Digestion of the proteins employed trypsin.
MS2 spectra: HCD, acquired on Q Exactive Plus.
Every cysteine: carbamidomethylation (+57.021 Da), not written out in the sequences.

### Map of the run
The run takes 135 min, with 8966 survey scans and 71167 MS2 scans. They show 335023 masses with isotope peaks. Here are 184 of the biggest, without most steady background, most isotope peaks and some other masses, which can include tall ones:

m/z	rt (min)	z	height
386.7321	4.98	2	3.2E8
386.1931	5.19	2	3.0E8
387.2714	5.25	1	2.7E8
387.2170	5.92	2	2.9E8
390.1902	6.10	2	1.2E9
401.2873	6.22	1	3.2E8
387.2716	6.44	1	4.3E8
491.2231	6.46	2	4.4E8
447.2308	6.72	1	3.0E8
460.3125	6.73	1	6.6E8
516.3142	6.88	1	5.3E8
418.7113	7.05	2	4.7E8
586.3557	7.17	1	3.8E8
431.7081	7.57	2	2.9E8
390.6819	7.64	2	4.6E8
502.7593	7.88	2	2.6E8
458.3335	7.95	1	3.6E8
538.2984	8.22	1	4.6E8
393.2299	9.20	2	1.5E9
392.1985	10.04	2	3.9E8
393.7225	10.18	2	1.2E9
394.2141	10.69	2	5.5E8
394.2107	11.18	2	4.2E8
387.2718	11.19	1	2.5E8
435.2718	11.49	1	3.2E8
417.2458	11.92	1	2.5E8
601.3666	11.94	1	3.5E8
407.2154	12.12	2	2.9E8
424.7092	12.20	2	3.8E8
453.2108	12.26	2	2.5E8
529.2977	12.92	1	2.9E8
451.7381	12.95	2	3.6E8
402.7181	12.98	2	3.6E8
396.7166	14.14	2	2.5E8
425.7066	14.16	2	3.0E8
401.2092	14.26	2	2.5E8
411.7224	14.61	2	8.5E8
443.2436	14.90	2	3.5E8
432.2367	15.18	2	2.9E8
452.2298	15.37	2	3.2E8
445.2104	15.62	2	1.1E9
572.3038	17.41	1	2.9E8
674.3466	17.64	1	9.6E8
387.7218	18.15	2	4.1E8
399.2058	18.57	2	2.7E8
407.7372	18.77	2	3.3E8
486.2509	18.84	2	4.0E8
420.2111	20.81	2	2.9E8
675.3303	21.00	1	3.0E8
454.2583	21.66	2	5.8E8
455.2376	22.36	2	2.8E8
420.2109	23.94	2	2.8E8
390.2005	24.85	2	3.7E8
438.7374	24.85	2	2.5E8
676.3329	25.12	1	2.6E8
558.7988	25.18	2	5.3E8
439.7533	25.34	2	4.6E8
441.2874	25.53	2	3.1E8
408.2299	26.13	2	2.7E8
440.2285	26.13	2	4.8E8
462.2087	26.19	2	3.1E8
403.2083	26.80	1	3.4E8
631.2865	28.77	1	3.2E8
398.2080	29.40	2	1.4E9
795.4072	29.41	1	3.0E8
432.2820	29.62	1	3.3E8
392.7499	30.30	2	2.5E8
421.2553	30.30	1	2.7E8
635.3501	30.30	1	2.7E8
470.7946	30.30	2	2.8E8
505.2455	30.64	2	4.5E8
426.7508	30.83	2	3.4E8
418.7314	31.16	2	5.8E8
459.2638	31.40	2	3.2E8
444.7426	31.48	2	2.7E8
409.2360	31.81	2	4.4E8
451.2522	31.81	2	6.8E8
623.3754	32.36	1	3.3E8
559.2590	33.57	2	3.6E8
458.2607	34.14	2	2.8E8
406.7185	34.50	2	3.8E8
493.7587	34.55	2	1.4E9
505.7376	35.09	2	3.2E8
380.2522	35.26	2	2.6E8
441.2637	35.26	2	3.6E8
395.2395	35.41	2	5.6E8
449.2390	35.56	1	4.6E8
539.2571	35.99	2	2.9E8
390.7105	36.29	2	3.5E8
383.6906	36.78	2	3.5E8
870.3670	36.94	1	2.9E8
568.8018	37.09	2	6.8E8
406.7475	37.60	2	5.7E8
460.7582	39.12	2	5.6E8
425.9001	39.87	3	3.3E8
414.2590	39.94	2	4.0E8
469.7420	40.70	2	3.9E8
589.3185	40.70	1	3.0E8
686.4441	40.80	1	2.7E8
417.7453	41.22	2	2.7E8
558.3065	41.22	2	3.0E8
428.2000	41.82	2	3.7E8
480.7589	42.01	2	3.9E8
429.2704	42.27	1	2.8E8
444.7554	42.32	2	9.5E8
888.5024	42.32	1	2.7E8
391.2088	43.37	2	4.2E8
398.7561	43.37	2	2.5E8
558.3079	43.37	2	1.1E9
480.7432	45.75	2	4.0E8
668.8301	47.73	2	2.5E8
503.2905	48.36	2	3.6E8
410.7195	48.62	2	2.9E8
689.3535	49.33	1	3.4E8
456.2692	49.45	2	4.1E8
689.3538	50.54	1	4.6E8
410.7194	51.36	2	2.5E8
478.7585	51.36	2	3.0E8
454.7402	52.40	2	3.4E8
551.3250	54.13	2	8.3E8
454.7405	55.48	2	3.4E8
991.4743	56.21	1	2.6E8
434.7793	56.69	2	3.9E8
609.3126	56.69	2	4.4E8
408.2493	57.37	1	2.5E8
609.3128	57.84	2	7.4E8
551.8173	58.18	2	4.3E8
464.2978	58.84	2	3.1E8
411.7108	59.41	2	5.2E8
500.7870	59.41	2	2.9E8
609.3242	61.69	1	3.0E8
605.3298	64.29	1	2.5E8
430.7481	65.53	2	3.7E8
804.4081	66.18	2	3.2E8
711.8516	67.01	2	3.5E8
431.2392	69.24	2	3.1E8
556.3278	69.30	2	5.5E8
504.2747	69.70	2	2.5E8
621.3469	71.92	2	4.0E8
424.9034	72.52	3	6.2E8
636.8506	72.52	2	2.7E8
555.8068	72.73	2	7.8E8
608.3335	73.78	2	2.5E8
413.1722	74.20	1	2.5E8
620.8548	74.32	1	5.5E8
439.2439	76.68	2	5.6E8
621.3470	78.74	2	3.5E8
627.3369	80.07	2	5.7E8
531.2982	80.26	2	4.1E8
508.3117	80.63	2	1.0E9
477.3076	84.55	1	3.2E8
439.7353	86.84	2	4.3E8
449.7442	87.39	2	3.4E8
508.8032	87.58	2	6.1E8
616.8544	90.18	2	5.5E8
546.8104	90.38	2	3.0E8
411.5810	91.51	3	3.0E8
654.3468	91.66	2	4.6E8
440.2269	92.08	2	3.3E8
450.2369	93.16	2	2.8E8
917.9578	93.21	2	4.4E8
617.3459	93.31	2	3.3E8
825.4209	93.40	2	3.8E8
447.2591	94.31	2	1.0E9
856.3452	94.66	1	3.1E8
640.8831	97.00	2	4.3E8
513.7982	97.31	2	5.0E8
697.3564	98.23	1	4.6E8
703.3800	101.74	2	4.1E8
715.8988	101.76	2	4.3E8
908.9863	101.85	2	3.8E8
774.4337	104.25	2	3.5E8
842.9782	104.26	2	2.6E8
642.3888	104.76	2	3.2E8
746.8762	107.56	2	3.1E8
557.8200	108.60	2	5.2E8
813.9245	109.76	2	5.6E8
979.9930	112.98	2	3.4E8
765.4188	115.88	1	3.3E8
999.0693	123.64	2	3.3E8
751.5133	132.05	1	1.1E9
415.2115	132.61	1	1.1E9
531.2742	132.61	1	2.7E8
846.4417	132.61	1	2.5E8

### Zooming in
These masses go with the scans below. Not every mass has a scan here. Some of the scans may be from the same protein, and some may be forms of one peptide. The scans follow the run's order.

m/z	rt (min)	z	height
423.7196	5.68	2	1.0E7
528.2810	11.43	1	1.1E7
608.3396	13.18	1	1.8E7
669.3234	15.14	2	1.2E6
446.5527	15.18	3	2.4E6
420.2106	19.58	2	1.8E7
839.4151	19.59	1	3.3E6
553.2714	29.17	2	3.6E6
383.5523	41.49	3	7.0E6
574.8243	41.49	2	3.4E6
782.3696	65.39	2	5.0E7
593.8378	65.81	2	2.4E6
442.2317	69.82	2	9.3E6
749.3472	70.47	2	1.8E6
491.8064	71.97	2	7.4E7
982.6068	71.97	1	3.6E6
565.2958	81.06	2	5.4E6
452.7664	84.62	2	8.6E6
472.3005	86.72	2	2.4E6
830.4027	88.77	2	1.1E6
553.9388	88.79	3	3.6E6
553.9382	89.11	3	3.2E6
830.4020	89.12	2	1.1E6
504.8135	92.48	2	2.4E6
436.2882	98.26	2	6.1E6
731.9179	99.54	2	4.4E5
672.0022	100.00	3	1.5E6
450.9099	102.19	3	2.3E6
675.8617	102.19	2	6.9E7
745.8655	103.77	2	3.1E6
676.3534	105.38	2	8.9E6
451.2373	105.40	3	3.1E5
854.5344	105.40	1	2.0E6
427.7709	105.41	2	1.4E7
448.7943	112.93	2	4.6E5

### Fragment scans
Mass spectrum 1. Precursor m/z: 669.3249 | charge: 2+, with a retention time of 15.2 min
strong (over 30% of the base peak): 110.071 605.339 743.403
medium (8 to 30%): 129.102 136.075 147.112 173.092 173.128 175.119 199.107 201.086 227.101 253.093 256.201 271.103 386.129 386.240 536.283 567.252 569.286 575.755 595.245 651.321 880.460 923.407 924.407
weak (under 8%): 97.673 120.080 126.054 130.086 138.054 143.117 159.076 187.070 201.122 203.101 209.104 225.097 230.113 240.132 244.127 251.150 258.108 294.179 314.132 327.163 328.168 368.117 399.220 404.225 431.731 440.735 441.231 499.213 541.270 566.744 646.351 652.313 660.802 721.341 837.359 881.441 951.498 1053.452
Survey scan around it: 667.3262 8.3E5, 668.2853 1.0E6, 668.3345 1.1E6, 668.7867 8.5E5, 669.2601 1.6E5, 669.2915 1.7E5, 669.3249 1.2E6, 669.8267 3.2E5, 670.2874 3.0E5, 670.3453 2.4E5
Proposed sequence: AEGEAHPIEATGR (confidence 99%)
Assigned peaks: 175.12 y1, 404.23 y4, 646.35 y6, 743.40 y7, 880.46 y8, 440.74 y8(2+), 951.50 y9, 569.29 y11(2+), 201.09 b2, 258.11 b3, 595.25 b6, 431.73 y8-18(2+), 173.09 a2, 230.11 a3, 567.25 a6, 110.07 immonium H

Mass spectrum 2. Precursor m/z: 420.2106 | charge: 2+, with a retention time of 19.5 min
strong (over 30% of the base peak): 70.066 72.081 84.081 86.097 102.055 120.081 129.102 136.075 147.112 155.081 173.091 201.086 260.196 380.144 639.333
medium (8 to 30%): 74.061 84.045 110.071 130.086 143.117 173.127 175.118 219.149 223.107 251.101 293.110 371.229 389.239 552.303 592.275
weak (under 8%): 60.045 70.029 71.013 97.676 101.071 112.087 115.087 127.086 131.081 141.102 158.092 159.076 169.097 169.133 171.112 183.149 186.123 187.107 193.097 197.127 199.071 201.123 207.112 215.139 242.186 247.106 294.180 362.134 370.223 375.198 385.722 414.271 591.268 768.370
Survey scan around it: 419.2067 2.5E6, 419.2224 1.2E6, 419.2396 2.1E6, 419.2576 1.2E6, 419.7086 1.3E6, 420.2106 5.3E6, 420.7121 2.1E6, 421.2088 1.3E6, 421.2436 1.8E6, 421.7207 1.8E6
Proposed sequence: AQ[Deamidated]SYEIK (confidence 99%)
Assigned peaks: 147.11 y1, 260.20 y2, 389.24 y3, 552.30 y4, 639.33 y5, 768.37 y6, 201.09 b2, 129.10 y1-18, 130.09 y1-17, 242.19 y2-18, 371.23 y3-18, 173.09 a2, 362.13 int Q[Deamidated]SY-18, 380.14 int Q[Deamidated]SY, 60.05 immonium S, 84.05 immonium E-18, 84.08 immonium K-17, 86.10 immonium L/I, 102.06 immonium E, 136.08 immonium Y

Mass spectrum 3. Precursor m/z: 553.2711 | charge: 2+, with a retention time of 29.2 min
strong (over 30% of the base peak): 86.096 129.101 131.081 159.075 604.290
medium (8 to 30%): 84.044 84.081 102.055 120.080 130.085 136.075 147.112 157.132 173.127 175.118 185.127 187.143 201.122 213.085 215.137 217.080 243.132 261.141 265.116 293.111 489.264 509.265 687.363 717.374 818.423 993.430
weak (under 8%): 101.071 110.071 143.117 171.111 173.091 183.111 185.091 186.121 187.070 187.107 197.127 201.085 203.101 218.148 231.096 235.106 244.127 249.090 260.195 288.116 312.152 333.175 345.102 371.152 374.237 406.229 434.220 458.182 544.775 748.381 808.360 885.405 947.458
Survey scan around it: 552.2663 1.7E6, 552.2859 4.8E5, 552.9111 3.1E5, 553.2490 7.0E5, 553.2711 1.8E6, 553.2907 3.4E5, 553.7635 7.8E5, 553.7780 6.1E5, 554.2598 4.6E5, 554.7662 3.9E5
Proposed sequence: SAETLDDNIK (confidence 99%)
Assigned peaks: 147.11 y1, 260.20 y2, 374.24 y3, 489.26 y4, 604.29 y5, 717.37 y6, 818.42 y7, 947.46 y8, 159.08 b2, 288.12 b3, 129.10 y1-18, 130.09 y1-17, 371.15 b4-18, 131.08 a2, 173.09 int AE-28, 187.14 int TL-28, 197.13 int TL-18, 201.09 int AE, 203.10 int ET-28, 213.09 int ET-18, 215.14 int TL, 231.10 int ET, 345.10 int DDN, 458.18 int LDDN, 84.04 immonium E-18, 84.08 immonium K-17, 86.10 immonium L/I, 102.06 immonium E

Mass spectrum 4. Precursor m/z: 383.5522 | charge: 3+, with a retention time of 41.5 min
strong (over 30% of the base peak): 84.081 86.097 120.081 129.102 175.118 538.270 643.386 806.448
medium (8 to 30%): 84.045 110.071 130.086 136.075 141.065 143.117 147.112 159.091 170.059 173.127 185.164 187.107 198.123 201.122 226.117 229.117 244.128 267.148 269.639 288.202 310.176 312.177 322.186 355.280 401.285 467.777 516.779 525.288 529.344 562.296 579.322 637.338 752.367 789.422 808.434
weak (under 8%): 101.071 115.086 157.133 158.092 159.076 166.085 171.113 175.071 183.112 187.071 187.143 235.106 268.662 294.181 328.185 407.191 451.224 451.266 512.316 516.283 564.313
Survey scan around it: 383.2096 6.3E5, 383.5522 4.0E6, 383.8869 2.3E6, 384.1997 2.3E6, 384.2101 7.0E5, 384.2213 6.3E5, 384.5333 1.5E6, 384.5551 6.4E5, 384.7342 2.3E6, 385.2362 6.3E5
Proposed sequence: VN[Deamidated]KYNQLLR (confidence 99%)
Assigned peaks: 175.12 y1, 288.20 y2, 401.29 y3, 529.34 y4, 643.39 y5, 806.45 y6, 467.78 y7(2+), 525.29 y8(2+), 158.09 y1-17, 512.32 y4-17, 789.42 y6-17, 516.78 y8-17(2+), 187.11 a2, 407.19 int N[Deamidated]KY, 84.05 immonium Q-17, 84.08 immonium K-17, 86.10 immonium L/I, 101.07 immonium Q, 136.08 immonium Y

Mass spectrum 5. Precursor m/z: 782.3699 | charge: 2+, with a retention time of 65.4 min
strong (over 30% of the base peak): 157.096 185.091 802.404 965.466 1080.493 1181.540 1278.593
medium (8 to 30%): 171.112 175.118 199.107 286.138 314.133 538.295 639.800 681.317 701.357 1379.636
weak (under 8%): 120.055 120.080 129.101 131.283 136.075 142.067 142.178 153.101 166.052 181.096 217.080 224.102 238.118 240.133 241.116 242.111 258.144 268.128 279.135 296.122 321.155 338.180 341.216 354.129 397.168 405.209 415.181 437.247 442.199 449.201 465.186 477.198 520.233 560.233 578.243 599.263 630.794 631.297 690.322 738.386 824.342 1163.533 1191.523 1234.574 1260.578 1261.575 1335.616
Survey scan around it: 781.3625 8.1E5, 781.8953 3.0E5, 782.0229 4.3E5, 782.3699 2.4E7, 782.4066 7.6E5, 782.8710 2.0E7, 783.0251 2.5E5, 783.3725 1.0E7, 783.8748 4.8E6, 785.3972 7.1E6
Proposed sequence: SPTPTDYTYTVYR (confidence 99%)
Assigned peaks: 175.12 y1, 338.18 y2, 437.25 y3, 538.30 y4, 701.36 y5, 802.40 y6, 965.47 y7, 1080.49 y8, 1181.54 y9, 1278.59 y10, 639.80 y10(2+), 1379.64 y11, 690.32 y11(2+), 185.09 b2, 286.14 b3, 599.26 b6, 321.16 y2-17, 1163.53 y9-18, 1260.58 y10-18, 1261.58 y10-17, 630.79 y10-18(2+), 681.32 y11-18(2+), 268.13 b3-18, 157.10 a2, 258.14 a3, 171.11 int PT-28, 181.10 int PT-18, 199.11 int PT, 217.08 int TD, 296.12 int PTD-18, 314.13 int PTD, 415.18 int TPTD, 477.20 int PTDY, 578.24 int PTDYT, 136.08 immonium Y, 631.30 y10-18(2+) isotope

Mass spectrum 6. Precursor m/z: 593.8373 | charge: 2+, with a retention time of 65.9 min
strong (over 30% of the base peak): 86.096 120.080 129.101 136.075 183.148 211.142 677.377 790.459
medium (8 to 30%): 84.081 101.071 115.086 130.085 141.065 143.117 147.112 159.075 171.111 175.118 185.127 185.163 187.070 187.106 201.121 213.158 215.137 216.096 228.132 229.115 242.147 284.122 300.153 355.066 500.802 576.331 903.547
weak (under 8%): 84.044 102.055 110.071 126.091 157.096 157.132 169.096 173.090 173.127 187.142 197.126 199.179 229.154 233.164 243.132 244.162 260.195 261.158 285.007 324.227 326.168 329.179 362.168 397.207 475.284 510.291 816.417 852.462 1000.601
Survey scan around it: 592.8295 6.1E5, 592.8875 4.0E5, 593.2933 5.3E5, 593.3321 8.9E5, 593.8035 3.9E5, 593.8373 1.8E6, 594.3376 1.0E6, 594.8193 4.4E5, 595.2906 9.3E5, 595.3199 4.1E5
Proposed sequence: ADPLLTTSQLK (confidence 99%)
Assigned peaks: 147.11 y1, 260.20 y2, 475.28 y4, 576.33 y5, 677.38 y6, 790.46 y7, 903.55 y8, 1000.60 y9, 500.80 y9(2+), 187.07 b2, 284.12 b3, 397.21 b4, 510.29 b5, 129.10 y1-18, 130.09 y1-17, 159.08 a2, 324.23 int PLL, 326.17 int DPL, 329.18 int SQL, 84.04 immonium Q-17, 84.08 immonium K-17, 86.10 immonium L/I, 101.07 immonium Q

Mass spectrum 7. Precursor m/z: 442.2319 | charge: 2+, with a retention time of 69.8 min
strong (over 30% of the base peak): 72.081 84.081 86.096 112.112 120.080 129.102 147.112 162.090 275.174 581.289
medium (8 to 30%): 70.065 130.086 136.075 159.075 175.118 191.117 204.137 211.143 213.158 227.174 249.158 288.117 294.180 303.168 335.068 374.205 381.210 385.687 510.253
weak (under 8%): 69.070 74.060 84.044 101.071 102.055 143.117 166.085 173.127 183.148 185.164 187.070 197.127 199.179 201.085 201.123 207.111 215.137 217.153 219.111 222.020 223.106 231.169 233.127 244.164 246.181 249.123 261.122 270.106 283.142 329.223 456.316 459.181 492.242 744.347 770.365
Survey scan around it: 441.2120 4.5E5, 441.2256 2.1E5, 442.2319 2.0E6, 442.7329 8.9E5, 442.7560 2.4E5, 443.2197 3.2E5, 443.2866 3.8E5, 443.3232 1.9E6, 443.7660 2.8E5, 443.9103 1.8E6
Proposed sequence: [Delta:H(2)C(2)]-IYAESFK (confidence 75%)
Assigned peaks: 147.11 y1, 294.18 y2, 381.21 y3, 510.25 y4, 581.29 y5, 744.35 y6, 303.17 b2, 374.21 b3, 129.10 y1-18, 130.09 y1-17, 492.24 y4-18, 112.11 a1, 275.17 a2, 201.09 int AE, 270.11 int AES-18, 288.12 int AES, 84.04 immonium E-18, 84.08 immonium K-17, 86.10 immonium L/I, 102.06 immonium E, 120.08 immonium F, 136.08 immonium Y

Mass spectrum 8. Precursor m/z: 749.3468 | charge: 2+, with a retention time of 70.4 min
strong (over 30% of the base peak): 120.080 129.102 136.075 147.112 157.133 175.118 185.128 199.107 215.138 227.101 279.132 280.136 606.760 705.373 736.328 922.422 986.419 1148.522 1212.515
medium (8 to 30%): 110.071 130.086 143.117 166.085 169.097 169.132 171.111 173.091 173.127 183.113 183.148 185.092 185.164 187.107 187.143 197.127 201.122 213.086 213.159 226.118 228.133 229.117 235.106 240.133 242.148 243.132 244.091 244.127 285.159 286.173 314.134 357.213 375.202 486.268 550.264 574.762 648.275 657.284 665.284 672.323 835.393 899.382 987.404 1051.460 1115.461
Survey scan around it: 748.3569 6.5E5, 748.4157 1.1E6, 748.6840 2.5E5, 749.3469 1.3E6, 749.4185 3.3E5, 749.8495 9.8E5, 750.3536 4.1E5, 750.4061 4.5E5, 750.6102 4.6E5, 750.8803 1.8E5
Proposed sequence: IATPESYADM[Oxidation]LDR (confidence 99%)
Assigned peaks: 175.12 y1, 550.26 y4, 665.28 y5, 736.33 y6, 899.38 y7, 986.42 y8, 1115.46 y9, 1212.52 y10, 606.76 y10(2+), 657.28 y11(2+), 185.13 b2, 286.17 b3, 486.27 y4-64, 835.39 y7-64, 922.42 y8-64, 1051.46 y9-64, 1148.52 y10-64, 574.76 y10-64(2+), 157.13 a2, 314.13 int PES, 136.08 immonium Y

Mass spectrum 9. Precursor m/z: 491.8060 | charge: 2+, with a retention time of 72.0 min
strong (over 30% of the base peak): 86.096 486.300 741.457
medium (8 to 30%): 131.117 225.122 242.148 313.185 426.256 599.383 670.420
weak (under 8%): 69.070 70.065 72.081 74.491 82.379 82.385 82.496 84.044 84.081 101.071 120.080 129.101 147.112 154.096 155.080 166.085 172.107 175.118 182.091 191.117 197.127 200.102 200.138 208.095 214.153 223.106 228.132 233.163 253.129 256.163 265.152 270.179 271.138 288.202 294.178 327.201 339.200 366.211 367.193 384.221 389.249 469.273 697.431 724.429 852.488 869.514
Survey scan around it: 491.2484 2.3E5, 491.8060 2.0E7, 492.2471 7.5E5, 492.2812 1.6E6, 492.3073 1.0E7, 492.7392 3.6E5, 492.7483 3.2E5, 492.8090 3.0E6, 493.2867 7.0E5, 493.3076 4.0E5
Proposed sequence: IQAALPTLR (confidence 99%)
Assigned peaks: 175.12 y1, 288.20 y2, 389.25 y3, 486.30 y4, 599.38 y5, 670.42 y6, 741.46 y7, 869.51 y8, 242.15 b2, 313.19 b3, 384.22 b4, 469.27 y4-17, 327.20 y6-17(2+), 724.43 y7-17, 852.49 y8-17, 426.26 y8-18(2+), 225.12 b2-17, 366.21 b4-18, 367.19 b4-17, 214.15 a2, 172.11 int QA-28, 200.10 int QA, 256.16 int AAL, 271.14 int QAA, 70.07 immonium P, 84.04 immonium Q-17, 86.10 immonium L/I, 101.07 immonium Q

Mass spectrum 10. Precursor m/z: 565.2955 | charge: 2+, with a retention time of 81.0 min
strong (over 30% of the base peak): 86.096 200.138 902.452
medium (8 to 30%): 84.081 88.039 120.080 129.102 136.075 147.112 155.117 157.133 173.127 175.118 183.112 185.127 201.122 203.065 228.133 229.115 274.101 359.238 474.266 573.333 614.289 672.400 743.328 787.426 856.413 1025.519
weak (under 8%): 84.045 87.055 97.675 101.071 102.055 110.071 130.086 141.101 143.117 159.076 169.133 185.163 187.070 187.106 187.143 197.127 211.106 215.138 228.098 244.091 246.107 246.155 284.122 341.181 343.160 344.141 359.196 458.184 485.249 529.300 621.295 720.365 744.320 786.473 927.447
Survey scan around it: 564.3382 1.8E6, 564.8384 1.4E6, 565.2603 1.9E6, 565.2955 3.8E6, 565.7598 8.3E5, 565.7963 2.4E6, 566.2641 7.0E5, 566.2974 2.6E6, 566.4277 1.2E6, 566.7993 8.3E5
Proposed sequence: NLDDVVDIAR (confidence 99%)
Assigned peaks: 175.12 y1, 246.16 y2, 359.24 y3, 474.27 y4, 573.33 y5, 672.40 y6, 787.43 y7, 902.45 y8, 228.13 b2, 343.16 b3, 458.18 b4, 211.11 b2-17, 87.06 a1, 200.14 a2, 157.13 int IA-28, 185.13 int IA, 201.12 int LD-28, 229.12 int LD, 344.14 int LDD, 86.10 immonium L/I, 88.04 immonium D

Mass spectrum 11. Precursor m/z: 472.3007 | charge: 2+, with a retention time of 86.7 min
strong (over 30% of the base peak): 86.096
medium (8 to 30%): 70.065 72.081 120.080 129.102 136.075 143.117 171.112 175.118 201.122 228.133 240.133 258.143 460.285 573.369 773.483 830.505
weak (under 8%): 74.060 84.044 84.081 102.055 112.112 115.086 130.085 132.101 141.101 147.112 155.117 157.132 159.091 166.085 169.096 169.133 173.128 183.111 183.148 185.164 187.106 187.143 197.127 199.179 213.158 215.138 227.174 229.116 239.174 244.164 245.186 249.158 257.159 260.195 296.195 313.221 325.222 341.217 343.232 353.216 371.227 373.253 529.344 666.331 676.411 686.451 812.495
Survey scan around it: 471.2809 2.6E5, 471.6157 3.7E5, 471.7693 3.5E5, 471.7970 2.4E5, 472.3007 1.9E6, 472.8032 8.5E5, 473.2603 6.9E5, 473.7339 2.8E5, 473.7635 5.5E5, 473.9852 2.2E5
Proposed sequence: LGSLLSVVR (confidence 99%)
Assigned peaks: 175.12 y1, 373.25 y3, 460.29 y4, 573.37 y5, 686.45 y6, 773.48 y7, 830.51 y8, 171.11 b2, 258.14 b3, 371.23 b4, 257.16 y2-17, 812.50 y8-18, 240.13 b3-18, 353.22 b4-18, 143.12 a2, 343.23 a4, 169.10 int SV-18, 173.13 int SL-28, 183.11 int SL-18, 187.11 int SV, 199.18 int LL-28, 201.12 int SL, 227.17 int LL, 72.08 immonium V, 86.10 immonium L/I

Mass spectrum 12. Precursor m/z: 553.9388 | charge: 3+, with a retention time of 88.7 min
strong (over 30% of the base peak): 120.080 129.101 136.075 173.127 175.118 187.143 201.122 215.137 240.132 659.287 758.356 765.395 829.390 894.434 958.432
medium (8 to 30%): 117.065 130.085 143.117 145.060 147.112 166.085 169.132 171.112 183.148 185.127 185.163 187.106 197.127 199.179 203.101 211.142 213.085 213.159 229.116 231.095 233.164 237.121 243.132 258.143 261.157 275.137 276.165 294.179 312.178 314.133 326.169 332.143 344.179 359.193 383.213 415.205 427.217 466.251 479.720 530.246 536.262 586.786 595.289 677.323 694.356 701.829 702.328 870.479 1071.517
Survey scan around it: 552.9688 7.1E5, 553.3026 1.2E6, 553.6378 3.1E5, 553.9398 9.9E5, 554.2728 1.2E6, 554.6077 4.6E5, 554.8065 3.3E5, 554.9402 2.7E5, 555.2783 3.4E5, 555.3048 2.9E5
Proposed sequence: GSLTETLEAVEM[Oxidation]AHR (confidence 99%)
Assigned peaks: 175.12 y1, 312.18 y2, 383.21 y3, 530.25 y4, 659.29 y5, 758.36 y6, 829.39 y7, 958.43 y8, 479.72 y8(2+), 1071.52 y9, 536.26 y9(2+), 586.79 y10(2+), 701.83 y12(2+), 145.06 b2, 258.14 b3, 359.19 b4, 466.25 y4-64, 595.29 y5-64, 694.36 y6-64, 765.40 y7-64, 894.43 y8-64, 240.13 b3-18, 117.07 a2, 314.13 int TET-18, 326.17 int LTE-18, 332.14 int TET, 344.18 int LTE, 702.33 y12(2+) isotope

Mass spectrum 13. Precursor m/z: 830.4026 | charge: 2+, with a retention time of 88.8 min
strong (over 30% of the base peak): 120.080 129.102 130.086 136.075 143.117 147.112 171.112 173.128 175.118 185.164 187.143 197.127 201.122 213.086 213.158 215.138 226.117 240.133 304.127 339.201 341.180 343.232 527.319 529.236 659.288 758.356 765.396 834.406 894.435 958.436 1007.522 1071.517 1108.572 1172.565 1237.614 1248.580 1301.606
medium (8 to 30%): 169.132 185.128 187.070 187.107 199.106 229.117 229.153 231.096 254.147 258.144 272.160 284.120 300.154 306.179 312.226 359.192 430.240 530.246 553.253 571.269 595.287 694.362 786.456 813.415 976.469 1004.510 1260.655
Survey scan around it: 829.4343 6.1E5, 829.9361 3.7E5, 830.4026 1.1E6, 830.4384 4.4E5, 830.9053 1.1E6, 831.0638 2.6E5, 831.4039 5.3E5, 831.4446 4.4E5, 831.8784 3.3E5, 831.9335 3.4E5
The same neutral mass as scan 12, in a different charge state and at about the same time. Recurring here: that scan's b3, b4, y1, y4, y5, y6, y8 and y9.
Proposed sequence: GSLTETLEAVEM[Oxidation]AHR (confidence 98%)
Assigned peaks: 175.12 y1, 530.25 y4, 659.29 y5, 758.36 y6, 958.44 y8, 1071.52 y9, 1172.57 y10, 1301.61 y11, 258.14 b3, 359.19 b4, 595.29 y5-64, 694.36 y6-64, 765.40 y7-64, 894.44 y8-64, 1007.52 y9-64, 1108.57 y10-64, 1237.61 y11-64, 240.13 b3-18, 341.18 b4-18, 571.27 b6-18, 300.15 int EAV

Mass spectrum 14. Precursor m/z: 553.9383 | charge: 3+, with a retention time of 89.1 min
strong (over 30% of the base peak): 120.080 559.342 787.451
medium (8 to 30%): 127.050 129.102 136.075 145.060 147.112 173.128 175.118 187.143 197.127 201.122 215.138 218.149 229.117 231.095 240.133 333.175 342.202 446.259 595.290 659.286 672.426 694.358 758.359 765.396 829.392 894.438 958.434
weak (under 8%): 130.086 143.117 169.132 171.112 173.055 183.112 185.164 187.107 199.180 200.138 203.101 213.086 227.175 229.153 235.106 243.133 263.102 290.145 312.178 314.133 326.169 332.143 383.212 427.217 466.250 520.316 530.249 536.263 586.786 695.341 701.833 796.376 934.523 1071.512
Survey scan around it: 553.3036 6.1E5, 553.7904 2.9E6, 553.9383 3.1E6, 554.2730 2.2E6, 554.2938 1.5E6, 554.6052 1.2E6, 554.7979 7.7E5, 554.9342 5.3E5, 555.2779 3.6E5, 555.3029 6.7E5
The same precursor as scan 12 and at about the same time. The peaks in common include that scan's y5, y6, y7, y8, y9, y9(2+), y10(2+) and y12(2+).
Proposed sequence: GSLTETLEAVEM[Oxidation]AHR (confidence 99%)
Assigned peaks: 175.12 y1, 312.18 y2, 383.21 y3, 530.25 y4, 659.29 y5, 758.36 y6, 829.39 y7, 958.43 y8, 1071.51 y9, 536.26 y9(2+), 586.79 y10(2+), 701.83 y12(2+), 145.06 b2, 466.25 y4-64, 595.29 y5-64, 694.36 y6-64, 765.40 y7-64, 894.44 y8-64, 127.05 b2-18, 240.13 b3-18

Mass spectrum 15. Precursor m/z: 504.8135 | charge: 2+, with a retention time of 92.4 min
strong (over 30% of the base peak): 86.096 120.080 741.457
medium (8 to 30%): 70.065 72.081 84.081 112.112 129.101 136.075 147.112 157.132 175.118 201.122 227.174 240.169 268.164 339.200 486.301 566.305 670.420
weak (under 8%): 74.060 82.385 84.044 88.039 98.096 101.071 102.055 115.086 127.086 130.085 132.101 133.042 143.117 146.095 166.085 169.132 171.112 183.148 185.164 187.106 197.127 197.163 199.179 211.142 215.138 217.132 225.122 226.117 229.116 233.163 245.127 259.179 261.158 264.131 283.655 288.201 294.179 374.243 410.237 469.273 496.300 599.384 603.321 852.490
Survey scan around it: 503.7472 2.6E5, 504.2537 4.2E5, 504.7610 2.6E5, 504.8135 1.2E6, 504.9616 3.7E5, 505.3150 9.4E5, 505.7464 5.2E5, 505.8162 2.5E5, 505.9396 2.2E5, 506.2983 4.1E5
Against scan 9, the neutral mass is about 26.01 Da heavier. Shared peaks include scan 9's y1, y2, y4, y5, y6 and y7. Shifted by that mass: that scan's b2 to 268.16, b3 to 339.20, b4 to 410.24.
Proposed sequence: [Delta:H(2)C(2)]-IQAALPTLR (confidence 90%)
Assigned peaks: 175.12 y1, 288.20 y2, 486.30 y4, 599.38 y5, 670.42 y6, 741.46 y7, 268.16 b2, 339.20 b3, 410.24 b4, 469.27 y4-17, 852.49 y8-17, 112.11 a1, 240.17 a2, 496.30 precursor-17(2+), 183.15 int LP-28, 197.13 int TL-18, 211.14 int LP, 215.14 int TL, 70.07 immonium P, 74.06 immonium T, 84.04 immonium Q-17, 86.10 immonium L/I, 101.07 immonium Q

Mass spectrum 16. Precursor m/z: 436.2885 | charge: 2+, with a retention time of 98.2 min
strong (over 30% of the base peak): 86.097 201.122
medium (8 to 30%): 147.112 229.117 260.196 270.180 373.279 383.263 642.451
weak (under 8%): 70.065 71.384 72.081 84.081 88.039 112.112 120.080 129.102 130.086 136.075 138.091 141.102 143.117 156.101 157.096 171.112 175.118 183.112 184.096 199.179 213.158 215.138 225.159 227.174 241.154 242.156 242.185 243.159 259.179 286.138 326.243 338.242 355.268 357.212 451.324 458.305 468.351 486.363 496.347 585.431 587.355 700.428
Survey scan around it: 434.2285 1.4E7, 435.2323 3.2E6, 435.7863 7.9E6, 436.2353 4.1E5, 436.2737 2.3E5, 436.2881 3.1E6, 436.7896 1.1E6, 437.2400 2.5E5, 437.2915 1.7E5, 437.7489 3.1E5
Proposed sequence: DLGVILLK as its M+1 isotope (confidence 99%)
Assigned peaks: 147.11 y1, 260.20 y2, 373.28 y3, 486.36 y4, 585.43 y5, 642.45 y6, 229.12 b2, 286.14 b3, 129.10 y1-18, 130.09 y1-17, 242.19 y2-18, 355.27 y3-18, 468.35 y4-18, 88.04 a1, 201.12 a2, 143.12 int LG-28, 157.10 int GV, 171.11 int LG, 199.18 int IL-28, 213.16 int VI, 227.17 int IL, 270.18 int LGV, 326.24 int VIL, 383.26 int LGVI, 72.08 immonium V, 84.08 immonium K-17, 86.10 immonium L/I

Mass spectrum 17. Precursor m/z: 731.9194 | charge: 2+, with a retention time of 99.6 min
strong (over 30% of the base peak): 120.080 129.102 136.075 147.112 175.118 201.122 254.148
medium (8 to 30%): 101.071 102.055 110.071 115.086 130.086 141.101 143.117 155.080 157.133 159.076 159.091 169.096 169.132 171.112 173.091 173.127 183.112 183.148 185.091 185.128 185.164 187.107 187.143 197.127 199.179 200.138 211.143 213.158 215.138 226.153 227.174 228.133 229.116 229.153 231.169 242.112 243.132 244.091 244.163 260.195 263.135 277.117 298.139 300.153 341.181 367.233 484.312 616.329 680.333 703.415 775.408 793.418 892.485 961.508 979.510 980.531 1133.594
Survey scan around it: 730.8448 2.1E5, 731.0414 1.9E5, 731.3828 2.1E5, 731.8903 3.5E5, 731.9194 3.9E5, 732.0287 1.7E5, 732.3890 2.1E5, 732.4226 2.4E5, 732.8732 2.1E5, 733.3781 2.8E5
Proposed sequence: LGHAVDSIVSPGVIV (confidence 99%)
Assigned peaks: 231.17 y2, 484.31 y5, 171.11 b2, 680.33 b7, 793.42 b8, 892.49 b9, 979.51 b10, 1133.59 b12, 213.16 y2-18, 775.41 b8-18, 961.51 b10-18, 143.12 a2, 110.07 immonium H

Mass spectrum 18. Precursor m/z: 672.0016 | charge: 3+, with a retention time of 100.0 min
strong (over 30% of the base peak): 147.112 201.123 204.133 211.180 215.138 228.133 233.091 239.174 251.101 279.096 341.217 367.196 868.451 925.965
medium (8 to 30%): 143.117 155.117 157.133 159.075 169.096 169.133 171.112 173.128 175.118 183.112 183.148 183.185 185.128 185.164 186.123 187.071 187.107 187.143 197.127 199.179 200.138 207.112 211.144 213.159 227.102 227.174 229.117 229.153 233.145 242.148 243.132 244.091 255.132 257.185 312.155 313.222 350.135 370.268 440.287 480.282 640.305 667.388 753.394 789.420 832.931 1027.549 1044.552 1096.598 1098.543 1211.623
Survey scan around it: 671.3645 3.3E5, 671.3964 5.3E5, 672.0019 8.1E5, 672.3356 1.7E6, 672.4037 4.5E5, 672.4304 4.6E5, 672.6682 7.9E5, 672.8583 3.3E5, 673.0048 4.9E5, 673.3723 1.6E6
Proposed sequence: YDASN[Deamidated]ELRPTILCIYGK (confidence 95%)
Assigned peaks: 147.11 y1, 204.13 y2, 367.20 y3, 480.28 y4, 640.31 y5, 753.39 y6, 667.39 y11(2+), 789.42 y13(2+), 832.93 y14(2+), 868.45 y15(2+), 925.97 y16(2+), 279.10 b2, 350.14 b3, 186.12 y2-18, 187.11 y2-17, 251.10 a2

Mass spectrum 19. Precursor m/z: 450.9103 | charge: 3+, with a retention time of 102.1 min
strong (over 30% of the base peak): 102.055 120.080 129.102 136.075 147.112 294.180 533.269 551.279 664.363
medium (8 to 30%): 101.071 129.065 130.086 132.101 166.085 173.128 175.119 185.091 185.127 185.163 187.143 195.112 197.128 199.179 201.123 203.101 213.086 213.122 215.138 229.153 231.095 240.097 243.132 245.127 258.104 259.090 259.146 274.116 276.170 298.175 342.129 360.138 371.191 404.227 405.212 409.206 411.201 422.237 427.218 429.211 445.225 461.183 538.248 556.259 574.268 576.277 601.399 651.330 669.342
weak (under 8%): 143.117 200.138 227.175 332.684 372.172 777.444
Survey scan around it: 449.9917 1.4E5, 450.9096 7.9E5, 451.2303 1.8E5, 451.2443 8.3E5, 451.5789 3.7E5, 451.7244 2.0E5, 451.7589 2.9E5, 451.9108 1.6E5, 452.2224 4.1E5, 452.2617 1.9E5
Proposed sequence: LTTEELIEQFK (confidence 99%)
Assigned peaks: 147.11 y1, 294.18 y2, 422.24 y3, 551.28 y4, 664.36 y5, 332.68 y5(2+), 777.44 y6, 215.14 b2, 445.23 b4, 574.27 b5, 129.10 y1-18, 130.09 y1-17, 276.17 y2-18, 404.23 y3-18, 405.21 y3-17, 533.27 y4-18, 197.13 b2-18, 298.18 b3-18, 427.22 b4-18, 556.26 b5-18, 669.34 b6-18, 187.14 a2, 185.09 int TT-18, 199.18 int LI-28, 203.10 int TT, 213.09 int TE-18, 227.18 int LI, 231.10 int TE, 243.13 int EL, 259.09 int EE, 342.13 int TEE-18, 360.14 int TEE, 371.19 int IEQ, 372.17 int EEL, 461.18 int TTEE, 101.07 immonium Q, 102.06 immonium E, 120.08 immonium F

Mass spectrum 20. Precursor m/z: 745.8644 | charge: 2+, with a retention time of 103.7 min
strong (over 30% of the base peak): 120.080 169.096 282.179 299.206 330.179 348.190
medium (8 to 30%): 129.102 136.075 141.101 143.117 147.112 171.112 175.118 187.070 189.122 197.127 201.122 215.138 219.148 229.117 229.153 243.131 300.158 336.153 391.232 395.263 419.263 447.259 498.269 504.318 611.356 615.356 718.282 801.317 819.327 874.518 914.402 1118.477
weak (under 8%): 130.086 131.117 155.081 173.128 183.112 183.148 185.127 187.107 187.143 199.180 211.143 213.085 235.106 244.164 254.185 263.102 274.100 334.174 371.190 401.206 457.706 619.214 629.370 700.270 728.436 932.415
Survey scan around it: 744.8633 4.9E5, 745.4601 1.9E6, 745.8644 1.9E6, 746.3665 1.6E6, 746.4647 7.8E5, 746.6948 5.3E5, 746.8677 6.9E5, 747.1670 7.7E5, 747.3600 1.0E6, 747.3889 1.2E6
Proposed sequence: SGETEDVTIADLAVA (confidence 90%)
Assigned peaks: 189.12 y2, 274.10 b3, 619.21 b6, 718.28 b7, 819.33 b8, 932.42 b9, 1118.48 b11, 171.11 y2-18, 700.27 b7-18, 801.32 b8-18, 914.40 b9-18

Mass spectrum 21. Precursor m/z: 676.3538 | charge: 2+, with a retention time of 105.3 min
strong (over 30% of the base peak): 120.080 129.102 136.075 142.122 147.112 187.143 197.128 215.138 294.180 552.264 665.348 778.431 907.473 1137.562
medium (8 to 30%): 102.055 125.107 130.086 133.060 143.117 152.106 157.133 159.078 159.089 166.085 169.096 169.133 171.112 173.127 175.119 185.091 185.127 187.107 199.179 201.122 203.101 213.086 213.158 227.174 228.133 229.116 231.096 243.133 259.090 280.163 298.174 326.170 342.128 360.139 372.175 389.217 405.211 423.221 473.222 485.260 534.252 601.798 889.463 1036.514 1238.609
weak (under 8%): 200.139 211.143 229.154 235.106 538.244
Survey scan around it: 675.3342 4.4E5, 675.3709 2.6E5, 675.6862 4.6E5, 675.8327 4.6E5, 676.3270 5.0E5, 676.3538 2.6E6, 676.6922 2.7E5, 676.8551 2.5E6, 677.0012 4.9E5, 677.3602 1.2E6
Compared with scan 19, the neutral mass is about 0.98 Da heavier. Recurring here: that scan's b2, y1 and y2. Moved by the same mass: scan 19's y3 to 423.22, y4 to 552.26, y5 to 665.35, y6 to 778.43.
Proposed sequence: LTTEELIEQ[Deamidated]FK (confidence 99%)
Assigned peaks: 147.11 y1, 294.18 y2, 423.22 y3, 552.26 y4, 665.35 y5, 778.43 y6, 907.47 y7, 1036.51 y8, 1137.56 y9, 1238.61 y10, 215.14 b2, 129.10 y1-18, 130.09 y1-17, 405.21 y3-18, 534.25 y4-18, 889.46 y7-18, 197.13 b2-18, 298.17 b3-18, 187.14 a2, 185.09 int TT-18, 199.18 int LI-28, 203.10 int TT, 213.09 int TE-18, 227.17 int LI, 231.10 int TE, 243.13 int EL, 259.09 int EE, 342.13 int TEE-18, 360.14 int TEE, 372.18 int EEL, 473.22 int TEEL, 485.26 int EELI, 102.06 immonium E, 120.08 immonium F

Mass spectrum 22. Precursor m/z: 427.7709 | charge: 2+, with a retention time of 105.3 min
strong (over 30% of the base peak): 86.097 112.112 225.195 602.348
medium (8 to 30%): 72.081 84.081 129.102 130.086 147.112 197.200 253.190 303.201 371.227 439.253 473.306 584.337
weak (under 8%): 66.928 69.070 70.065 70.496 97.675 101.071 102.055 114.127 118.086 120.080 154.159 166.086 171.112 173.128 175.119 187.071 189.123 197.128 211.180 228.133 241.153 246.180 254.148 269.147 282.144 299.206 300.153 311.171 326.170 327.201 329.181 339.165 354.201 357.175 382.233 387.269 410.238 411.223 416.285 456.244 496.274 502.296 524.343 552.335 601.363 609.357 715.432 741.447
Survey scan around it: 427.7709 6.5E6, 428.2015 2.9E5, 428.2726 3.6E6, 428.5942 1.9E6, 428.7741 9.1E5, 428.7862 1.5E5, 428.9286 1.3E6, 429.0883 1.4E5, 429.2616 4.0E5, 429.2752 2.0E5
Proposed sequence: [Delta:H(2)C(2)]-ILEGLGVK (confidence 85%)
Assigned peaks: 147.11 y1, 246.18 y2, 303.20 y3, 416.29 y4, 473.31 y5, 602.35 y6, 715.43 y7, 253.19 b2, 382.23 b3, 439.25 b4, 552.34 b5, 609.36 b6, 129.10 y1-18, 130.09 y1-17, 584.34 y6-18, 112.11 a1, 225.20 a2, 524.34 a5, 171.11 int GL, 187.07 int EG, 228.13 int GLG, 282.14 int LEG-18, 300.15 int LEG, 327.20 int GLGV, 357.18 int EGLG, 72.08 immonium V, 84.08 immonium K-17, 86.10 immonium L/I, 102.06 immonium E

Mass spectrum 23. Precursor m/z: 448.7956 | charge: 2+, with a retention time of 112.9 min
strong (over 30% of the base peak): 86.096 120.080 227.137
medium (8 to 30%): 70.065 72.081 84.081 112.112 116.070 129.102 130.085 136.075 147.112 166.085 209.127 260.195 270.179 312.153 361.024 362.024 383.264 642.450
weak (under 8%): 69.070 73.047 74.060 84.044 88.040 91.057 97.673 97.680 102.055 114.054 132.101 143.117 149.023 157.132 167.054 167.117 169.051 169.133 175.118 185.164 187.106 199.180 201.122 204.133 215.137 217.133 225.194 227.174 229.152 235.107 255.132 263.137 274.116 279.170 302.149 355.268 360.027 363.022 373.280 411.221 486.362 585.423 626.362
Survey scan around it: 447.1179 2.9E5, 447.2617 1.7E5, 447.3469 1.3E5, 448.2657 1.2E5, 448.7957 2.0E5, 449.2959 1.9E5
Proposed sequence: [Delta:H(2)C(2)]-DLGVILLK (confidence 85%)
Assigned peaks: 147.11 y1, 260.20 y2, 373.28 y3, 486.36 y4, 642.45 y6, 255.13 b2, 312.15 b3, 411.22 b4, 129.10 y1-18, 130.09 y1-17, 355.27 y3-18, 114.05 a1, 227.14 a2, 199.18 int IL-28, 227.17 int IL, 270.18 int LGV, 383.26 int LGVI, 72.08 immonium V, 84.08 immonium K-17, 86.10 immonium L/I, 88.04 immonium D

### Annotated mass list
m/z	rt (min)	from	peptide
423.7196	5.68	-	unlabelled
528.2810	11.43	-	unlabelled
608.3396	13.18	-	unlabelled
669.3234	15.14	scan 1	AEGEAHPIEATGR
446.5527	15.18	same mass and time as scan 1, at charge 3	AEGEAHPIEATGR
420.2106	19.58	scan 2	AQ[Deamidated]SYEIK
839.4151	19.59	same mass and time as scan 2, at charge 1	AQ[Deamidated]SYEIK
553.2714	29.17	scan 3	SAETLDDNIK
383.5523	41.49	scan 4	VN[Deamidated]KYNQLLR
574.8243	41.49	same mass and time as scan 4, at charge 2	VN[Deamidated]KYNQLLR
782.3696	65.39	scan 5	SPTPTDYTYTVYR
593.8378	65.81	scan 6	ADPLLTTSQLK
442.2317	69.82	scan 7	[Delta:H(2)C(2)]-IYAESFK (uncertain)
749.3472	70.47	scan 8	IATPESYADM[Oxidation]LDR
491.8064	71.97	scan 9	IQAALPTLR
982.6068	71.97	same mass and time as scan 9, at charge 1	IQAALPTLR
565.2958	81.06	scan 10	NLDDVVDIAR
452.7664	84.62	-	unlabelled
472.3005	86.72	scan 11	LGSLLSVVR
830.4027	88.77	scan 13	GSLTETLEAVEM[Oxidation]AHR
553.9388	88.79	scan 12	GSLTETLEAVEM[Oxidation]AHR
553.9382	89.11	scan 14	GSLTETLEAVEM[Oxidation]AHR
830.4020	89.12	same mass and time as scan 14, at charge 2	GSLTETLEAVEM[Oxidation]AHR
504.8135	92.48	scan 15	[Delta:H(2)C(2)]-IQAALPTLR
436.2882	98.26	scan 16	DLGVILLK as its M+1 isotope
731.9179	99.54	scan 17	LGHAVDSIVSPGVIV
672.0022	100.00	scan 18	YDASN[Deamidated]ELRPTILCIYGK
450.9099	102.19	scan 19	LTTEELIEQFK
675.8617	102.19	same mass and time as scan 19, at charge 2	LTTEELIEQFK
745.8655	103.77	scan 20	SGETEDVTIADLAVA
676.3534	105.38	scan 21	LTTEELIEQ[Deamidated]FK
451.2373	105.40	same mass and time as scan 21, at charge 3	LTTEELIEQ[Deamidated]FK
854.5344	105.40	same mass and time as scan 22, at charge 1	[Delta:H(2)C(2)]-ILEGLGVK
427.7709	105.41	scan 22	[Delta:H(2)C(2)]-ILEGLGVK
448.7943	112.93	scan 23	[Delta:H(2)C(2)]-DLGVILLK